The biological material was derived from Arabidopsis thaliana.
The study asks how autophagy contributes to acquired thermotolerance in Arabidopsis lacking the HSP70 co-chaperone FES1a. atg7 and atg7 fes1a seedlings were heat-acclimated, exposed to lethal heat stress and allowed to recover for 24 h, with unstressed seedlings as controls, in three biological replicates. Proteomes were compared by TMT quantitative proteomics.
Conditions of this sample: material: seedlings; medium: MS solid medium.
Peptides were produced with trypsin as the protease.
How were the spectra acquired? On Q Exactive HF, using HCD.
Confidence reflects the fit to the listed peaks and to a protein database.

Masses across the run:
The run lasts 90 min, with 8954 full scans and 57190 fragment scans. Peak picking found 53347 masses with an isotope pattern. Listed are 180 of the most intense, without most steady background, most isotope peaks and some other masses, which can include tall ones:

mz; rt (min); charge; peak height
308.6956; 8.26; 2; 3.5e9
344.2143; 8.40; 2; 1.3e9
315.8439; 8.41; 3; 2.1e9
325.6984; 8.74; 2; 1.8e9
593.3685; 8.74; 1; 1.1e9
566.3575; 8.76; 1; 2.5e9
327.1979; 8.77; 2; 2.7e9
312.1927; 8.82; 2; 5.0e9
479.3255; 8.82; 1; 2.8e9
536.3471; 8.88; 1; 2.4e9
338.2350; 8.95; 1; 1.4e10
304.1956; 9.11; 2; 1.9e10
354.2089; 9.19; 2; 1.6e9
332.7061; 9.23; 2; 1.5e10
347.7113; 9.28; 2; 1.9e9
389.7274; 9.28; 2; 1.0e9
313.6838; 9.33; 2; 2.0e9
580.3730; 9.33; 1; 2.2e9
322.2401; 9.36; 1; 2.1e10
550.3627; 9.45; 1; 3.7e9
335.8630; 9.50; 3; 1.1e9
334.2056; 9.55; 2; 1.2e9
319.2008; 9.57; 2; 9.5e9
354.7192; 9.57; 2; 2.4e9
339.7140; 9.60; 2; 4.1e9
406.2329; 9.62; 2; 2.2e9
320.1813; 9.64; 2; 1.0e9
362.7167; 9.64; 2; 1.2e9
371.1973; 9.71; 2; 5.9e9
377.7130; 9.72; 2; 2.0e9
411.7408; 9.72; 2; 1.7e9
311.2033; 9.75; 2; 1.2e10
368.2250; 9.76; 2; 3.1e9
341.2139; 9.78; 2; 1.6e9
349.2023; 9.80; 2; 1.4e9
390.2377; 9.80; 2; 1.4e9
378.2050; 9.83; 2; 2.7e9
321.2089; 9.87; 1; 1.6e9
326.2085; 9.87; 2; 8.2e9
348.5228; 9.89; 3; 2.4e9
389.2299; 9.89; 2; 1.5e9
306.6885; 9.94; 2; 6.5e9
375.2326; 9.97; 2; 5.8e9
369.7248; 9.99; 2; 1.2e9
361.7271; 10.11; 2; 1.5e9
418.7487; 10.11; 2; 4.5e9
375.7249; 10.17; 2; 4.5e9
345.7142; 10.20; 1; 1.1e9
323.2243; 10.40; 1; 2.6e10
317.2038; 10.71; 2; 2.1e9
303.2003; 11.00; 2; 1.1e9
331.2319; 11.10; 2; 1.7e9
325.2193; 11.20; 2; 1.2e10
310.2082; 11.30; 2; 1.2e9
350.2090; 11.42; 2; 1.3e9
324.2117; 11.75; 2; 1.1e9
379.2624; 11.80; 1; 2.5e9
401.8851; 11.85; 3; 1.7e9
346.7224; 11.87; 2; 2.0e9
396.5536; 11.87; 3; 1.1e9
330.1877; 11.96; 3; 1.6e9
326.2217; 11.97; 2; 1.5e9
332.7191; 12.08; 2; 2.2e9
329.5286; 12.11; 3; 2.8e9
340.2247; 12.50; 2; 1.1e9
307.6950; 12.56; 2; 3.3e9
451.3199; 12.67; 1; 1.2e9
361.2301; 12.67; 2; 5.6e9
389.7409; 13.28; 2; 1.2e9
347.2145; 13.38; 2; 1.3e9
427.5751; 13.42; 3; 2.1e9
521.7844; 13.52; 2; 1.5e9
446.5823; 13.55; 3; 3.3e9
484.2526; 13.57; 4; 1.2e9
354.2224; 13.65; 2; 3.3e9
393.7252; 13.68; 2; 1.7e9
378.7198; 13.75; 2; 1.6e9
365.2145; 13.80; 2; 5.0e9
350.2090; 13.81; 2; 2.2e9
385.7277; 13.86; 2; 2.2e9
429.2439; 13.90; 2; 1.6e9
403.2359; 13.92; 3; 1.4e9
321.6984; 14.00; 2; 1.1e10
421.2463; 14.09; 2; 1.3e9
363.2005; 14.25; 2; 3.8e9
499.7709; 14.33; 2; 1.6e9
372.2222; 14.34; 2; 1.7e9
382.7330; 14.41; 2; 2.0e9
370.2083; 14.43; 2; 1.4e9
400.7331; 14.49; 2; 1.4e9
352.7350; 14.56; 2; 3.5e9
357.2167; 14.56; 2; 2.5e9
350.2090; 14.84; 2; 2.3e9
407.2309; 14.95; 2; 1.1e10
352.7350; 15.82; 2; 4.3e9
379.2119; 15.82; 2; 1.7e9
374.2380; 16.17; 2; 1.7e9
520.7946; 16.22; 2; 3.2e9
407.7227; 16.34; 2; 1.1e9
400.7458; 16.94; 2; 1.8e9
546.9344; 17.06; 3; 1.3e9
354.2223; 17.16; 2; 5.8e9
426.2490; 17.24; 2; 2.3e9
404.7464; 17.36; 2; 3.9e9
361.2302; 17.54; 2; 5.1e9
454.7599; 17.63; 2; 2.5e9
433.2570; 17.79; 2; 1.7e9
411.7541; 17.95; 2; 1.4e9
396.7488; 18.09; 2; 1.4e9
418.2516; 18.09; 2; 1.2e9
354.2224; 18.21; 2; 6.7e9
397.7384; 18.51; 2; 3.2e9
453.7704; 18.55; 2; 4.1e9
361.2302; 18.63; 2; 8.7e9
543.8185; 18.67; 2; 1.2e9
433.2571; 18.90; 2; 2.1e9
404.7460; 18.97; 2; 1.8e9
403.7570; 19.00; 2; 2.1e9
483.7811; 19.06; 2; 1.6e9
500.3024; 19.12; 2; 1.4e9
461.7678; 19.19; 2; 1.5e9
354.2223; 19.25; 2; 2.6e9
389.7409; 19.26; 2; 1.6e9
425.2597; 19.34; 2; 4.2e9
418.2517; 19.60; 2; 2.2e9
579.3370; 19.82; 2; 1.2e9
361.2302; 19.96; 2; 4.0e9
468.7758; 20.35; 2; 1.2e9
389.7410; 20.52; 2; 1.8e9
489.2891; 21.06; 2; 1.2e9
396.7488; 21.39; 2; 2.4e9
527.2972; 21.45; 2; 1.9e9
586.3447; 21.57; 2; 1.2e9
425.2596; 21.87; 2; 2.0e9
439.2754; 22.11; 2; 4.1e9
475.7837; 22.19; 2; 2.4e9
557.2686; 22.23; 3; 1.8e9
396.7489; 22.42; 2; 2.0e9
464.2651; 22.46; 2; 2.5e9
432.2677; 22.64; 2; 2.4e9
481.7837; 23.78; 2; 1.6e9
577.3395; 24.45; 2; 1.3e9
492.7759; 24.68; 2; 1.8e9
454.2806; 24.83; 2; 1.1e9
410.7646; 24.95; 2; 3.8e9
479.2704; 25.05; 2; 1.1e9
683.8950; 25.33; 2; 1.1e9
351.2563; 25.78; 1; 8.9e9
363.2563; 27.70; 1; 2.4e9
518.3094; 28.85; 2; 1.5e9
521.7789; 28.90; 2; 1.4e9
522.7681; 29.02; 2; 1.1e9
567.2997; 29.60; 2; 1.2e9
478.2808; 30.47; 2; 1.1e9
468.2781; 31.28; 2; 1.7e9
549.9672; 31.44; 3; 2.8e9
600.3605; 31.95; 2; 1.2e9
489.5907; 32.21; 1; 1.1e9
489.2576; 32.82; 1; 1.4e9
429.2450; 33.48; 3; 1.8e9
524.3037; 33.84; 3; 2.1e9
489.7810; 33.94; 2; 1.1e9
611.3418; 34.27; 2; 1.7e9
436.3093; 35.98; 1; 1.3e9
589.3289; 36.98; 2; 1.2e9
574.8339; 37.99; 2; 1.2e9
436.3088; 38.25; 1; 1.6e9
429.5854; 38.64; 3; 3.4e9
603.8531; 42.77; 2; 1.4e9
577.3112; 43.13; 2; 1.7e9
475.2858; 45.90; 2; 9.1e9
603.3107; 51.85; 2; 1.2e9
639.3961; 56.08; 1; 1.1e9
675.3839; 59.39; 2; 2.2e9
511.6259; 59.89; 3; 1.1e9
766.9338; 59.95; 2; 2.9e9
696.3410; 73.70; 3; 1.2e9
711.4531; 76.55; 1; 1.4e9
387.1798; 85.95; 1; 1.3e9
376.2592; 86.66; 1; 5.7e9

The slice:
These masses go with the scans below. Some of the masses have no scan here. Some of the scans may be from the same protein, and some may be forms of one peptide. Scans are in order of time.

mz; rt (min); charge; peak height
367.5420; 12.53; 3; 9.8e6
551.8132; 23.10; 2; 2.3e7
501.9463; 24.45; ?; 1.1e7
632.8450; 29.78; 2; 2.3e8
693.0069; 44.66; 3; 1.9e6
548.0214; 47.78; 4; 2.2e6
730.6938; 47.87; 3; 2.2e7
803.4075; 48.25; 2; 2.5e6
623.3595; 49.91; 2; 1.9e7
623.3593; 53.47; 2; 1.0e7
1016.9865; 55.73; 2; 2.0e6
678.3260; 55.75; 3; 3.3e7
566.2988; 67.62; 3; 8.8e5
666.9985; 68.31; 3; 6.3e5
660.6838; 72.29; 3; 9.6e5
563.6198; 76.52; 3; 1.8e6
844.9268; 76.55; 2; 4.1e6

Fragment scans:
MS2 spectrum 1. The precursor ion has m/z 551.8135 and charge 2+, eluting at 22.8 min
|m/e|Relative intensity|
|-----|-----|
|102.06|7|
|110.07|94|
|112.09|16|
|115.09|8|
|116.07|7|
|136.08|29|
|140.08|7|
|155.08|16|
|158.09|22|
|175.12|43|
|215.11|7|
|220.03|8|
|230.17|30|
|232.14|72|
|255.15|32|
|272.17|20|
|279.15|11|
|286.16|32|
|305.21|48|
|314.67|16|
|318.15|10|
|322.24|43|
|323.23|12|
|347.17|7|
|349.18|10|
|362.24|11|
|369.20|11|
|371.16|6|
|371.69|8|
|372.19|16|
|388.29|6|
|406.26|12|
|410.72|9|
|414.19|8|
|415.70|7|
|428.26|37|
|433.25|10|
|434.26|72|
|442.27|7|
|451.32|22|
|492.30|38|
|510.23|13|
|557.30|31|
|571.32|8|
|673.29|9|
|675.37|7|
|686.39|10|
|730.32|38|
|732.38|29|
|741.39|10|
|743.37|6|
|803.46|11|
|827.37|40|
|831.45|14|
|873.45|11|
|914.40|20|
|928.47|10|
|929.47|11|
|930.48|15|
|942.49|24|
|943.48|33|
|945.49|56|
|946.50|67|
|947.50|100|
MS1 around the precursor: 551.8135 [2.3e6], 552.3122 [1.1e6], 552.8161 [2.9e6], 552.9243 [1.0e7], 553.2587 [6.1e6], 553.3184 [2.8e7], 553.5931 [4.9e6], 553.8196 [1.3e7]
Candidates, best first:
#1 [+304.2071]-GPSEGVPR: 0.99
Assigned peaks: 175.12 -> y1; 272.17 -> y2; 428.26 -> y4; 557.30 -> y5; 279.15 -> y5^2; 741.39 -> y7; 362.24 -> b1; 675.37 -> b4; 732.38 -> b5; 831.45 -> b6; 158.09 -> y1-NH3; 255.15 -> y2-NH3; 803.46 -> a6; 102.06 -> immonium E; 112.09 -> immonium R-NH3; 305.21 -> whole tag

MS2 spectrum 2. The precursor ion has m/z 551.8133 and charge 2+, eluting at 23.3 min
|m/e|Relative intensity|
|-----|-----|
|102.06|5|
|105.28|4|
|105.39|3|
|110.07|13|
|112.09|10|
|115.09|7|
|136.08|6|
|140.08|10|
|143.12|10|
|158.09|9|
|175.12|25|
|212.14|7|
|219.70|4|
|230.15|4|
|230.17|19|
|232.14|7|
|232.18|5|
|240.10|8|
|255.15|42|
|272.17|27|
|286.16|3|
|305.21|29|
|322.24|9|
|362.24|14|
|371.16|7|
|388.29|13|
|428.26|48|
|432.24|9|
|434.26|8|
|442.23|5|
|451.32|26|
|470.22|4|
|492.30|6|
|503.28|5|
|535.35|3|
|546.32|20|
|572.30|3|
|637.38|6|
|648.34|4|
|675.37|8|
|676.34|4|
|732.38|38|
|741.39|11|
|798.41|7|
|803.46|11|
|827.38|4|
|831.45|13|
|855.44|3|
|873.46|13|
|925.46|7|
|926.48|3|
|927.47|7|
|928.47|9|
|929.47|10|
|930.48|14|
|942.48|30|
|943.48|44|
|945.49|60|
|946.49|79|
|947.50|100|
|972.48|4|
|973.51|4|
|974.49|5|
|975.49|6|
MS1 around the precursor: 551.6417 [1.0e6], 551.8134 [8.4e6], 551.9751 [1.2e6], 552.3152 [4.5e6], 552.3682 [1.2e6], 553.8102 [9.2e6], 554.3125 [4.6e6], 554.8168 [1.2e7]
Same precursor as scan 1. Recurring here: that scan's b1, b5, b6, y1, y2, y4 and y7.
Candidates, best first:
#1 [+304.2071]-GPSEGVPR: 0.99
Assigned peaks: 175.12 -> y1; 272.17 -> y2; 428.26 -> y4; 741.39 -> y7; 362.24 -> b1; 546.32 -> b3; 732.38 -> b5; 831.45 -> b6; 158.09 -> y1-NH3; 255.15 -> y2-NH3; 803.46 -> a6; 371.16 -> int PSEG; 470.22 -> int PSEGV; 102.06 -> immonium E; 112.09 -> immonium R-NH3; 305.21 -> whole tag

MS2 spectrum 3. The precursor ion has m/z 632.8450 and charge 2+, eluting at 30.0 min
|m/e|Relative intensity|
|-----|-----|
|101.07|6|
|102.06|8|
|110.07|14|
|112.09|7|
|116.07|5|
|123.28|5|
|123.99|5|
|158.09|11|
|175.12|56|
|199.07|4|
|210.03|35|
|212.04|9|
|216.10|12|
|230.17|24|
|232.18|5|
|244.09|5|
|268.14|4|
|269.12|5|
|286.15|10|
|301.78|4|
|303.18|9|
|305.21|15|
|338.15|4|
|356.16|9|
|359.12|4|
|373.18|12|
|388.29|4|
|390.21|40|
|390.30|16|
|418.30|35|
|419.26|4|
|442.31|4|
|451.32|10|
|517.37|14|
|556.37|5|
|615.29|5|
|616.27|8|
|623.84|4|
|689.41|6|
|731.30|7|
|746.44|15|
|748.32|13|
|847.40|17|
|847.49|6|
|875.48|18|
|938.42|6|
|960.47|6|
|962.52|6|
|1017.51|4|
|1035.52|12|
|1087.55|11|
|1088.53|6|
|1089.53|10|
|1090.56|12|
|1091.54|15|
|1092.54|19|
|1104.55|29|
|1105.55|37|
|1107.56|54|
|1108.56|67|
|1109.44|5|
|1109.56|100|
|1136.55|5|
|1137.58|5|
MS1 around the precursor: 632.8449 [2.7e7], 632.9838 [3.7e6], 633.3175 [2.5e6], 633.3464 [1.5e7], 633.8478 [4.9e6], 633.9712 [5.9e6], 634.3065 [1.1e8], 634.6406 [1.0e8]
Candidates, best first:
#1 [+304.2071]-LVDGGESQR: 0.99
Assigned peaks: 175.12 -> y1; 303.18 -> y2; 390.21 -> y3; 748.32 -> y7; 847.40 -> y8; 418.30 -> b1; 517.37 -> b2; 689.41 -> b4; 746.44 -> b5; 875.48 -> b6; 962.52 -> b7; 158.09 -> y1-NH3; 286.15 -> y2-NH3; 373.18 -> y3-NH3; 615.29 -> y6-H2O; 616.27 -> y6-NH3; 731.30 -> y7-NH3; 390.30 -> a1; 847.49 -> a6; 623.84 -> precursor-H2O^2; 244.09 -> int GGE; 359.12 -> int DGGE; 101.07 -> immonium Q; 102.06 -> immonium E; 112.09 -> immonium R-NH3; 305.21 -> whole tag

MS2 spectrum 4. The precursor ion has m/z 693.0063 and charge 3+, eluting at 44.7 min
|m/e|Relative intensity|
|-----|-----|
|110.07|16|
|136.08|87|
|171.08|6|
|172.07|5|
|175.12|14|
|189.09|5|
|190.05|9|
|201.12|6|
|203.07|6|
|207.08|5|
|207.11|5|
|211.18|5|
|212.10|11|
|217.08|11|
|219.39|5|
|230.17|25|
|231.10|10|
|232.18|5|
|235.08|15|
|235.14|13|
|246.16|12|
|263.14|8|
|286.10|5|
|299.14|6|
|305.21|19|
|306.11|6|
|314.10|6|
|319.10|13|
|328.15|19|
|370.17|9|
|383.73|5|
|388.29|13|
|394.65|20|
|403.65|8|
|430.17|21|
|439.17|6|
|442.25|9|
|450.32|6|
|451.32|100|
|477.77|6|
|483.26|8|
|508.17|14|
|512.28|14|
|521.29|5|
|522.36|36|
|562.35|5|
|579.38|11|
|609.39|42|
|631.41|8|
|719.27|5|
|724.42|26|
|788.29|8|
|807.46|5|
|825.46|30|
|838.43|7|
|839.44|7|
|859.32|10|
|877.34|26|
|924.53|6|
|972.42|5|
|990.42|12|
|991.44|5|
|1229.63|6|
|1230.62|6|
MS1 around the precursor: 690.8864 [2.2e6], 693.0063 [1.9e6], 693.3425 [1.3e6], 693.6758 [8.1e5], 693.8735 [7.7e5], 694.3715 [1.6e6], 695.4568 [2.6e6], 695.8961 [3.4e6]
Candidates, best first:
#1 M[+15.9949]SASDPNSAIYVTDSAK[+304.2071]: 0.99
Assigned peaks: 451.32 -> y1; 522.36 -> y2; 609.39 -> y3; 724.42 -> y4; 825.46 -> y5; 924.53 -> y6; 235.08 -> b2; 306.11 -> b3; 508.17 -> b5; 719.27 -> b7; 877.34 -> b9; 990.42 -> b10; 807.46 -> y5-H2O; 171.08 -> b2-CH4SO; 788.29 -> b8-H2O; 859.32 -> b9-H2O; 207.08 -> a2; 189.09 -> int TD-CO; 201.12 -> int VT; 203.07 -> int SD; 212.10 -> int PN; 217.08 -> int TD; 235.14 -> int YV-CO; 263.14 -> int YV; 299.14 -> int PNS; 370.17 -> int PNSA; 483.26 -> int PNSAI; 136.08 -> immonium Y; 305.21 -> whole tag

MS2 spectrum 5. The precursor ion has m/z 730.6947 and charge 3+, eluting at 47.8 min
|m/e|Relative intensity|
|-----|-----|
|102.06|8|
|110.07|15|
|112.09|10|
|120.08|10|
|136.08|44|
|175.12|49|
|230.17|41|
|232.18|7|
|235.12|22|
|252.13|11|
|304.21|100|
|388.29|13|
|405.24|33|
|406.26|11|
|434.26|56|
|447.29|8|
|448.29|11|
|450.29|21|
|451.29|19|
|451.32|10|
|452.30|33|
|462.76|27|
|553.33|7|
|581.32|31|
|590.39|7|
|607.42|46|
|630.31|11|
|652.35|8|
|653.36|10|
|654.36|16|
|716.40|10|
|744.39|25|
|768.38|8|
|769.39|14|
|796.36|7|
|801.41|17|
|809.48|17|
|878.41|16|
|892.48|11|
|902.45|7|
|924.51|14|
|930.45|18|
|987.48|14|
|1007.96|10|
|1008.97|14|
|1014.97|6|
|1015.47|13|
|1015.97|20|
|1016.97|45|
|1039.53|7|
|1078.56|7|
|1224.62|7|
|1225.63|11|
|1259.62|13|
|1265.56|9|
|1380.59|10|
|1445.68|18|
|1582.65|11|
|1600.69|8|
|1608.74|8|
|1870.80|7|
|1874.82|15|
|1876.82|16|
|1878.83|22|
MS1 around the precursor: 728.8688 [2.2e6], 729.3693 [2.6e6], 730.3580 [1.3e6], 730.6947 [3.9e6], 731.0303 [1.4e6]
Candidates, best first:
#1 [+304.2071]-EFYGEGYDDSDK[+304.2071]R selected as M+1: 0.99
Assigned peaks: 175.12 -> y1; 607.42 -> y2; 304.21 -> y2^2; 809.48 -> y4; 405.24 -> y4^2; 924.51 -> y5; 462.76 -> y5^2; 1039.53 -> y6; 1259.62 -> y8; 630.31 -> y8^2; 1445.68 -> y10; 1608.74 -> y11; 878.41 -> y12^2; 434.26 -> b1; 581.32 -> b2; 744.39 -> b3; 801.41 -> b4; 930.45 -> b5; 987.48 -> b6; 1265.56 -> b8; 1380.59 -> b9; 1582.65 -> b11; 590.39 -> y2-NH3; 796.36 -> y11-NH3^2; 406.26 -> a1; 553.33 -> a2; 716.40 -> a3; 902.45 -> a5; 102.06 -> immonium E; 112.09 -> immonium R-NH3; 120.08 -> immonium F; 136.08 -> immonium Y

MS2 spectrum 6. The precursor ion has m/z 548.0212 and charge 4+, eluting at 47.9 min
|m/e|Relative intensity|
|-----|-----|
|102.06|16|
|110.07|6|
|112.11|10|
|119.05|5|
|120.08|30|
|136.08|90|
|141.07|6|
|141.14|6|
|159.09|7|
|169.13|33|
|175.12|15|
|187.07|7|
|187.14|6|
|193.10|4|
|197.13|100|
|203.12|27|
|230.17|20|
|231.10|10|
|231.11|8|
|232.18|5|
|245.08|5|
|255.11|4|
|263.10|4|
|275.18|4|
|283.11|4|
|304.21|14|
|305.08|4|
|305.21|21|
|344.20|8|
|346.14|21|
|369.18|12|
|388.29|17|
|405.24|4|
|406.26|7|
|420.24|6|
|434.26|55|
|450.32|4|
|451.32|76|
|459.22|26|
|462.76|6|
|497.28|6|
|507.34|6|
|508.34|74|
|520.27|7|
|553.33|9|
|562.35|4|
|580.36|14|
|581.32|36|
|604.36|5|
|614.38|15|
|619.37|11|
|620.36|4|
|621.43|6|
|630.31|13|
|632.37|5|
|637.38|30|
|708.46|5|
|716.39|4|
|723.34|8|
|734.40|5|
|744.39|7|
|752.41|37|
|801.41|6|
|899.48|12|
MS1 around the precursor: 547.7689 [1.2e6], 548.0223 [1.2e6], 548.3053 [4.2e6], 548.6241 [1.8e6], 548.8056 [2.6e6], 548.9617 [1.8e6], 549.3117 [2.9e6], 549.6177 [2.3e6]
Candidates, best first:
#1 [+304.2071]-EFYGEGYDDSDK[+304.2071]R: 0.99
Assigned peaks: 175.12 -> y1; 304.21 -> y2^2; 405.24 -> y4^2; 462.76 -> y5^2; 520.27 -> y6^2; 630.31 -> y8^2; 723.34 -> y10^2; 434.26 -> b1; 581.32 -> b2; 744.39 -> b3; 801.41 -> b4; 406.26 -> a1; 553.33 -> a2; 716.39 -> a3; 102.06 -> immonium E; 120.08 -> immonium F; 136.08 -> immonium Y; 305.21 -> whole tag

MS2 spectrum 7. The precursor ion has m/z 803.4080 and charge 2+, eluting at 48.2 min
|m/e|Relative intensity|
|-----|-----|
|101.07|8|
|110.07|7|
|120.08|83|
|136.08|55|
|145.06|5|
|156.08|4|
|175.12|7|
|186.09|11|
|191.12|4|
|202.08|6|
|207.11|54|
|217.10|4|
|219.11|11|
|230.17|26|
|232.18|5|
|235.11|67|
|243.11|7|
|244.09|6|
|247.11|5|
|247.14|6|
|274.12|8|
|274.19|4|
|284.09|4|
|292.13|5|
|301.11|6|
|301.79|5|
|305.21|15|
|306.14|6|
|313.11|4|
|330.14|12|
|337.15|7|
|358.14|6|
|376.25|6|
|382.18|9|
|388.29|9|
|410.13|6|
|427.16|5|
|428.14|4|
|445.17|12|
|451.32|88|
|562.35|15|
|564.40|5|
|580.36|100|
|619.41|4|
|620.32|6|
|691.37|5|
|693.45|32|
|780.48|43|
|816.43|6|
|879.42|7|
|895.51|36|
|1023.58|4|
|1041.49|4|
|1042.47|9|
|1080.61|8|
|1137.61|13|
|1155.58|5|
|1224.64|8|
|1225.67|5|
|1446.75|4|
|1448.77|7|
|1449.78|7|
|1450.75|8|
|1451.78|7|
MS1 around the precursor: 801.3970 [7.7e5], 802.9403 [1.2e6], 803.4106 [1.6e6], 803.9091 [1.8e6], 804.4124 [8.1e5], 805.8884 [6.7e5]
Candidates, best first:
#1 YAFSGGQDSIEK[+304.2071]: 0.99
Assigned peaks: 451.32 -> y1; 580.36 -> y2; 693.45 -> y3; 780.48 -> y4; 895.51 -> y5; 1137.61 -> y8; 1224.64 -> y9; 235.11 -> b2; 382.18 -> b3; 562.35 -> y2-H2O; 217.10 -> b2-H2O; 207.11 -> a2; 145.06 -> int SG; 186.09 -> int GQ; 202.08 -> int SGG; 243.11 -> int GGQ; 244.09 -> int QD; 274.12 -> int FSG-H2O; 292.13 -> int FSG; 301.11 -> int GQD; 306.14 -> int AFS; 330.14 -> int SGGQ; 358.14 -> int GGQD; 101.07 -> immonium Q; 120.08 -> immonium F; 136.08 -> immonium Y; 305.21 -> whole tag

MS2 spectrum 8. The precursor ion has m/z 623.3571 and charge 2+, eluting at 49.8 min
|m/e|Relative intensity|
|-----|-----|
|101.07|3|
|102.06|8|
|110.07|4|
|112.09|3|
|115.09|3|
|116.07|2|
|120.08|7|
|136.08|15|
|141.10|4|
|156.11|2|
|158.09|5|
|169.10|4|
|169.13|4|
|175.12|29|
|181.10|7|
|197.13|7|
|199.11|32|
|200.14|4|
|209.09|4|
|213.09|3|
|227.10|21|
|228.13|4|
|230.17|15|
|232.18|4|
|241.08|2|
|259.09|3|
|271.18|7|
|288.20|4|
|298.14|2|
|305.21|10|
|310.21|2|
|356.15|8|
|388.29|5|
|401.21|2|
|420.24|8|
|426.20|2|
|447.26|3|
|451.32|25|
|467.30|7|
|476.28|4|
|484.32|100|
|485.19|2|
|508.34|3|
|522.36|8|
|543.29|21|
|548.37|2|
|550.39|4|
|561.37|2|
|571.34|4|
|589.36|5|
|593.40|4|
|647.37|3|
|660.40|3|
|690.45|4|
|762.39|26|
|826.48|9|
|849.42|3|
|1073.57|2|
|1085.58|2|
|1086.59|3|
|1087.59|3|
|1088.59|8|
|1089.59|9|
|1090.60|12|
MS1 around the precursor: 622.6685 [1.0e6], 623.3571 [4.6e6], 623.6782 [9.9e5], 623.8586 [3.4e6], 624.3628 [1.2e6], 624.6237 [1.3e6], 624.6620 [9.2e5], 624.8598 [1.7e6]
Candidates, best first:
#1 [+304.2071]-DLNDPLVR: 0.80
#2 [+304.2071]-DLNDPVLR: 0.05
Assigned peaks for the leading candidate: 175.12 -> y1; 484.32 -> y4; 826.48 -> y7; 420.24 -> b1; 647.37 -> b3; 762.39 -> b4; 158.09 -> y1-NH3; 467.30 -> y4-NH3; 310.21 -> int PLV; 112.09 -> immonium R-NH3; 305.21 -> whole tag

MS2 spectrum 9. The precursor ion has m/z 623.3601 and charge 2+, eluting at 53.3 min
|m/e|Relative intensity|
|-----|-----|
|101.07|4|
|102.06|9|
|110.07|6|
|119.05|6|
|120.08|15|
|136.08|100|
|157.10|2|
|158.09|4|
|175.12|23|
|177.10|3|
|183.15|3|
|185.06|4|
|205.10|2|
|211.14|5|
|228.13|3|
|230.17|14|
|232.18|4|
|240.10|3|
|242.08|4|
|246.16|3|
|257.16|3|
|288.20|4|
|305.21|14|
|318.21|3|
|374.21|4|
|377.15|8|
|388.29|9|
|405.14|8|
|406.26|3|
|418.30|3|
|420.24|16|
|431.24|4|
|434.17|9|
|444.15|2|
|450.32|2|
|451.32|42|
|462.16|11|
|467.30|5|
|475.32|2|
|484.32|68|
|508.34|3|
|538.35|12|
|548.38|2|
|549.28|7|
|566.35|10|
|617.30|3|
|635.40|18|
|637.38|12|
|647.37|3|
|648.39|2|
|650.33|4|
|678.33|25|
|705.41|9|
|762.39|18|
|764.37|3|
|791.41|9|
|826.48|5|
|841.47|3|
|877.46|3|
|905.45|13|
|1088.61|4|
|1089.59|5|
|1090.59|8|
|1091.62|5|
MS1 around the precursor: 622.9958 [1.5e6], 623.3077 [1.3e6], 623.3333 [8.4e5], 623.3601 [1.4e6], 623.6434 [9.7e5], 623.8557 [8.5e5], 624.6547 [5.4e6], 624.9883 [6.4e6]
Candidates, best first:
#1 [+304.2071]-DLNDPLVR: 0.85
Assigned peaks: 175.12 -> y1; 484.32 -> y4; 826.48 -> y7; 420.24 -> b1; 647.37 -> b3; 762.39 -> b4; 158.09 -> y1-NH3; 257.16 -> y2-NH3; 467.30 -> y4-NH3; 305.21 -> whole tag

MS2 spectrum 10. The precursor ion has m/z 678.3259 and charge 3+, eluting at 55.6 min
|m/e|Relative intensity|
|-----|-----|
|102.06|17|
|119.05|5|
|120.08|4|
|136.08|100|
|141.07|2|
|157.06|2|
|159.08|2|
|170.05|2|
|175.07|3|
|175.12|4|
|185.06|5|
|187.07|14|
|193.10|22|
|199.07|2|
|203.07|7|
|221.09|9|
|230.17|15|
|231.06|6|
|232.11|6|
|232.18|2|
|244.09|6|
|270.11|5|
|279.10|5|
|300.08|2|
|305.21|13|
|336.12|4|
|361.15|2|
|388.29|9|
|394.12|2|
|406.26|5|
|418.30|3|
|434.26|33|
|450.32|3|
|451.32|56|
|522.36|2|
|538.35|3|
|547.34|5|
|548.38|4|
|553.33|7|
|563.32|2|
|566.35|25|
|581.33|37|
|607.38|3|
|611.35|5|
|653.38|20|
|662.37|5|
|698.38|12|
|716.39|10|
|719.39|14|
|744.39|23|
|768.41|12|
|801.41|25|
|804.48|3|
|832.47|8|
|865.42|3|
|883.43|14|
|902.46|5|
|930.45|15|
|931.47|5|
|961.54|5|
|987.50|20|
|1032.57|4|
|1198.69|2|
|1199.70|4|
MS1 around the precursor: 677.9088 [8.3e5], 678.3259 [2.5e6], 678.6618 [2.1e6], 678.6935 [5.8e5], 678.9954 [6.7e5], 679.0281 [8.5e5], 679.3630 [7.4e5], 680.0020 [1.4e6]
Against scan 6, the neutral mass is about 156.10 Da lighter. The peaks in common include that scan's b1, b2, b3 and b4.
Candidates, best first:
#1 [+304.2071]-EFYGEGYDDSDK[+304.2071]: 0.99
Assigned peaks: 451.32 -> y1; 566.35 -> y2; 653.38 -> y3; 768.41 -> y4; 883.43 -> y5; 434.26 -> b1; 581.33 -> b2; 744.39 -> b3; 801.41 -> b4; 930.45 -> b5; 865.42 -> y5-H2O; 563.32 -> b2-H2O; 406.26 -> a1; 553.33 -> a2; 716.39 -> a3; 902.46 -> a5; 159.08 -> int GE-CO; 175.07 -> int DS-CO; 185.06 -> int DS-H2O; 187.07 -> int GE; 193.10 -> int YG-CO; 203.07 -> int DS; 221.09 -> int YG; 231.06 -> int DD; 244.09 -> int GEG; 279.10 -> int YD; 336.12 -> int GYD; 394.12 -> int YDD; 102.06 -> immonium E; 120.08 -> immonium F; 136.08 -> immonium Y; 305.21 -> whole tag

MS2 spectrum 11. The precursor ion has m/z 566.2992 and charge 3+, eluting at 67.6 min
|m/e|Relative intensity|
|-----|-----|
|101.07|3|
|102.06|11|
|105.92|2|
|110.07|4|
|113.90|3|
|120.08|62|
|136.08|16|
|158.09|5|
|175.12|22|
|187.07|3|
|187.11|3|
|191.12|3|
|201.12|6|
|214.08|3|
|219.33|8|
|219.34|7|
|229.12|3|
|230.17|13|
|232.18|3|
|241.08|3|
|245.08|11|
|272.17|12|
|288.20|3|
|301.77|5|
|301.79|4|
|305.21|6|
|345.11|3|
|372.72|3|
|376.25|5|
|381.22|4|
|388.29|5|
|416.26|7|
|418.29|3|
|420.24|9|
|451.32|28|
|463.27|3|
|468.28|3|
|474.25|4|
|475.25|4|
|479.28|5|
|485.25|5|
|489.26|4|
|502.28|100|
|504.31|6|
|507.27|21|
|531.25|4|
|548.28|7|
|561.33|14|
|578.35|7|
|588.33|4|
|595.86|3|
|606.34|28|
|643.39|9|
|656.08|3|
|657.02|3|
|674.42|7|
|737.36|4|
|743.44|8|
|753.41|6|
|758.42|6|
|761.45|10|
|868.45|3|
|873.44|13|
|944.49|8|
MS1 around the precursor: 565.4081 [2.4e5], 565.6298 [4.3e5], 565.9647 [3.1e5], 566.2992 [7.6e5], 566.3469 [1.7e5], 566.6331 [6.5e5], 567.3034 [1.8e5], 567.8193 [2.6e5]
Candidates, best first:
#1 [+304.2071]-DSVFADDNIQLR: 0.99
Assigned peaks: 175.12 -> y1; 288.20 -> y2; 416.26 -> y3; 643.39 -> y5; 758.42 -> y6; 873.44 -> y7; 944.49 -> y8; 420.24 -> b1; 507.27 -> b2; 606.34 -> b3; 753.41 -> b4; 158.09 -> y1-NH3; 489.26 -> b2-H2O; 588.33 -> b3-H2O; 479.28 -> a2; 578.35 -> a3; 345.11 -> int DDN; 101.07 -> immonium Q; 120.08 -> immonium F; 305.21 -> whole tag

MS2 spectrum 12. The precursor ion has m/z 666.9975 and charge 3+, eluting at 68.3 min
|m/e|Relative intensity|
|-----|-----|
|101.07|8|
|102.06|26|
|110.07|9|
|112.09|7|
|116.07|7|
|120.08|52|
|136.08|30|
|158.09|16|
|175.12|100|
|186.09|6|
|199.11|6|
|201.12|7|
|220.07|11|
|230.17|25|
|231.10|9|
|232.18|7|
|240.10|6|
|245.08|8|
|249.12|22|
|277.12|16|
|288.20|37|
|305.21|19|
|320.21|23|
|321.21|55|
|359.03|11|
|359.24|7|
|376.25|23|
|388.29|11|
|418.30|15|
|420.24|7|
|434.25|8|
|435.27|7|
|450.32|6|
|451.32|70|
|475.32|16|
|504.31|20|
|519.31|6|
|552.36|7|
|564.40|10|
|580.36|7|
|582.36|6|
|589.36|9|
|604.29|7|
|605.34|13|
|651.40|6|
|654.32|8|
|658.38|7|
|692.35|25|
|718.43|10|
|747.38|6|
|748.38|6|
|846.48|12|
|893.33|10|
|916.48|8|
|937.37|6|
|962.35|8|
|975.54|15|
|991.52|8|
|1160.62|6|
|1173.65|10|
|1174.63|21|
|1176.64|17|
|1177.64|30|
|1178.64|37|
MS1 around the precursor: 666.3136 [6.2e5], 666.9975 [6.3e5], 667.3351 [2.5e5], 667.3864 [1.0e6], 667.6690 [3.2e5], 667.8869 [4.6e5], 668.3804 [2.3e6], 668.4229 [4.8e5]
Candidates, best first:
#1 [+304.2071]-AQM[+15.9949]EEDEQLSVLMR: 0.99
Assigned peaks: 175.12 -> y1; 605.34 -> y5; 718.43 -> y6; 846.48 -> y7; 975.54 -> y8; 376.25 -> b1; 504.31 -> b2; 158.09 -> y1-NH3; 101.07 -> immonium Q; 102.06 -> immonium E; 112.09 -> immonium R-NH3; 305.21 -> whole tag

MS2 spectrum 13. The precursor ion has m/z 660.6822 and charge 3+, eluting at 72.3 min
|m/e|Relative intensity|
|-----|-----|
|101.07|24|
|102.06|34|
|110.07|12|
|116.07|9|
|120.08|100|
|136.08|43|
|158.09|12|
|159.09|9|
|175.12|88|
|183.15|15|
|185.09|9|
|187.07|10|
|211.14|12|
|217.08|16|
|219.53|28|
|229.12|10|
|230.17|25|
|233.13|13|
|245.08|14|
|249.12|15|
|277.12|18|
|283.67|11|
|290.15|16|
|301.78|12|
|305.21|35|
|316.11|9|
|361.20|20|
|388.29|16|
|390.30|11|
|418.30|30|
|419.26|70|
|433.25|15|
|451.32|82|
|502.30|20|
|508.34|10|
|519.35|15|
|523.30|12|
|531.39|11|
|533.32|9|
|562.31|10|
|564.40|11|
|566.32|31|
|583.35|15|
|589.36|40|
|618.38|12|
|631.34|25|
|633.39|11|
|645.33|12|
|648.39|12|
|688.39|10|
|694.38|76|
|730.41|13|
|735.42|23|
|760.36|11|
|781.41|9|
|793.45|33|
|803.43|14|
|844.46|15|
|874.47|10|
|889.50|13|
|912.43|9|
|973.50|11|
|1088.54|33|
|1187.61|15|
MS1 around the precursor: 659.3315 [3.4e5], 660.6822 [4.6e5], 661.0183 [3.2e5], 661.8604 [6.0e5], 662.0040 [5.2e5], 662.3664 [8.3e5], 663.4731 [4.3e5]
Candidates, best first:
#1 [+304.2071]-NFQVVDENVELVDR: 0.99
Assigned peaks: 175.12 -> y1; 290.15 -> y2; 502.30 -> y4; 631.34 -> y5; 730.41 -> y6; 844.46 -> y7; 973.50 -> y8; 419.26 -> b1; 566.32 -> b2; 694.38 -> b3; 793.45 -> b4; 158.09 -> y1-NH3; 101.07 -> immonium Q; 102.06 -> immonium E; 120.08 -> immonium F; 305.21 -> whole tag

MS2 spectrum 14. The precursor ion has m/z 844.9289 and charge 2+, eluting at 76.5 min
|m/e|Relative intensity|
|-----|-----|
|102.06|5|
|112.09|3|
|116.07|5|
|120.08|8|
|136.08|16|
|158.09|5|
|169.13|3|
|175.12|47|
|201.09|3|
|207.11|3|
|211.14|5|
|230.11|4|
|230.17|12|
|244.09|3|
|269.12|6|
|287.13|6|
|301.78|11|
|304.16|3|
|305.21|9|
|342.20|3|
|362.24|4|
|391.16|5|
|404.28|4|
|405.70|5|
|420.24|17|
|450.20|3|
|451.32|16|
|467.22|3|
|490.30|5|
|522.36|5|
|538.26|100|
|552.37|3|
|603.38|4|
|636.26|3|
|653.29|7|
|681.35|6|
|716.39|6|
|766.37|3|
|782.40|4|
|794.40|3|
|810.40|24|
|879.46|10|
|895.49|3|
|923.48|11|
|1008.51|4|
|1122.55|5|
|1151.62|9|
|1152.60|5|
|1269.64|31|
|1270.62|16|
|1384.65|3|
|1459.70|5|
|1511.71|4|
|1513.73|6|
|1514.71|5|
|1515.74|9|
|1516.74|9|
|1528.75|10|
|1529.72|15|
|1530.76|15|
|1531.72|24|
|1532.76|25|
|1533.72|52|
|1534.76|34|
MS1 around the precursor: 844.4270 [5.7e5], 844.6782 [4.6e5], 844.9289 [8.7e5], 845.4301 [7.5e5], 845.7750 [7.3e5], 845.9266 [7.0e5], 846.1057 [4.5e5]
Candidates, best first:
#1 [+304.2071]-DFNEILDAYER: 0.99
Assigned peaks: 175.12 -> y1; 304.16 -> y2; 467.22 -> y3; 538.26 -> y4; 653.29 -> y5; 766.37 -> y6; 879.46 -> y7; 1008.51 -> y8; 1122.55 -> y9; 420.24 -> b1; 681.35 -> b3; 810.40 -> b4; 923.48 -> b5; 1514.71 -> b10; 158.09 -> y1-NH3; 287.13 -> y2-NH3; 450.20 -> y3-NH3; 636.26 -> y5-NH3; 782.40 -> a4; 244.09 -> int NE; 342.20 -> int ILD; 391.16 -> int FNE; 102.06 -> immonium E; 112.09 -> immonium R-NH3; 120.08 -> immonium F; 136.08 -> immonium Y; 305.21 -> whole tag

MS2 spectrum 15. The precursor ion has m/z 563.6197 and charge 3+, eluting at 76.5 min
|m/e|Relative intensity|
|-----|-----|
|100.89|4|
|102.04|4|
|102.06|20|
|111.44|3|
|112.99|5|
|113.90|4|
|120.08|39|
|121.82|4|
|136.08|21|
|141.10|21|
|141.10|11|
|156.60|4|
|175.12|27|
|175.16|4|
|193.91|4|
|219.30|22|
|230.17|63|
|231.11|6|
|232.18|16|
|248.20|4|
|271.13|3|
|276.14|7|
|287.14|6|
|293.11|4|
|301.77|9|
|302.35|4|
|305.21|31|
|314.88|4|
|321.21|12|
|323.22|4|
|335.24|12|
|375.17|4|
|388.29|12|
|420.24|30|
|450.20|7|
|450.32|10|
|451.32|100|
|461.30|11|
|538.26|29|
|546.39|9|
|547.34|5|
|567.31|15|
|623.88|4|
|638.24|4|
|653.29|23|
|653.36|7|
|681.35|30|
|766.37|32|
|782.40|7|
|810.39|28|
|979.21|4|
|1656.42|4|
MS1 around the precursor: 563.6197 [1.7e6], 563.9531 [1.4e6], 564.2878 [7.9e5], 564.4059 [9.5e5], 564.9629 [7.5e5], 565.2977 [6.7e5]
Same neutral mass as scan 14, at another charge and at about the same time. Shared peaks include that scan's b1, b3, b4, y1, y4, y5 and y6.
Candidates, best first:
#1 [+304.2071]-DFNEILDAYER: 0.99
Assigned peaks: 175.12 -> y1; 538.26 -> y4; 653.29 -> y5; 766.37 -> y6; 420.24 -> b1; 567.31 -> b2; 681.35 -> b3; 810.39 -> b4; 287.14 -> y2-NH3; 450.20 -> y3-NH3; 375.17 -> y6-NH3^2; 653.36 -> a3; 782.40 -> a4; 102.06 -> immonium E; 120.08 -> immonium F; 136.08 -> immonium Y; 305.21 -> whole tag

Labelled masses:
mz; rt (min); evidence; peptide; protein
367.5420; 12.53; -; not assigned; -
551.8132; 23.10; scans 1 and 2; [+304.2071]-GPSEGVPR; AXS1 (or a close relative)
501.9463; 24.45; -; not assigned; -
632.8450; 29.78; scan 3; [+304.2071]-LVDGGESQR; AXS1 (or a close relative)
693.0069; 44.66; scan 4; M[+15.9949]SASDPNSAIYVTDSAK[+304.2071]; At3g04600
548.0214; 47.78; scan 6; [+304.2071]-EFYGEGYDDSDK[+304.2071]R; AXS1 (or a close relative)
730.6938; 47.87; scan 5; [+304.2071]-EFYGEGYDDSDK[+304.2071]R selected as M+1; AXS1 (or a close relative)
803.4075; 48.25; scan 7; YAFSGGQDSIEK[+304.2071]; At3g04600
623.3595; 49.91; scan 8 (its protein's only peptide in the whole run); [+304.2071]-DLNDPLVR (uncertain); CCR4-4, if the peptide is right (rests on one peptide)
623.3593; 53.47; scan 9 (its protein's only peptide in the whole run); [+304.2071]-DLNDPLVR; CCR4-4 (rests on one peptide)
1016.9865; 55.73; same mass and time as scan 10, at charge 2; [+304.2071]-EFYGEGYDDSDK[+304.2071]; AXS1 (or a close relative)
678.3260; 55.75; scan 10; [+304.2071]-EFYGEGYDDSDK[+304.2071]; AXS1 (or a close relative)
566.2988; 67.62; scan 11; [+304.2071]-DSVFADDNIQLR; Protein kinase domain-containing protein (A0A384KHA5)
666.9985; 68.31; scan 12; [+304.2071]-AQM[+15.9949]EEDEQLSVLMR; Protein kinase domain-containing protein (A0A384KHA5)
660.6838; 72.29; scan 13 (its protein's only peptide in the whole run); [+304.2071]-NFQVVDENVELVDR; ACBP3 (rests on one peptide)
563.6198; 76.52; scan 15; [+304.2071]-DFNEILDAYER; At3g04600
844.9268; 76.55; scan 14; [+304.2071]-DFNEILDAYER; At3g04600

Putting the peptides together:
- Scans 1, 2, 3, 5, 6 and 10: 4 peptides of UDP-D-apiose/UDP-D-xylose synthase 1 (AXS1, Q9ZUY6). These scans cover residues 228-235, 252-260 and 329-341 of its 389 residues. Each could also come from a close relative.
- Scans 4, 7, 14 and 15: 3 peptides of Tryptophan--tRNA ligase, cytoplasmic (At3g04600, Q9SR15). These scans cover residues 75-85, 281-297 and 306-317 of its 402 residues.
- Scans 11 and 12: 2 peptides of Protein kinase domain-containing protein (At3g24190, A0A384KHA5). These scans cover residues 93-106 and 115-126 of its 793 residues.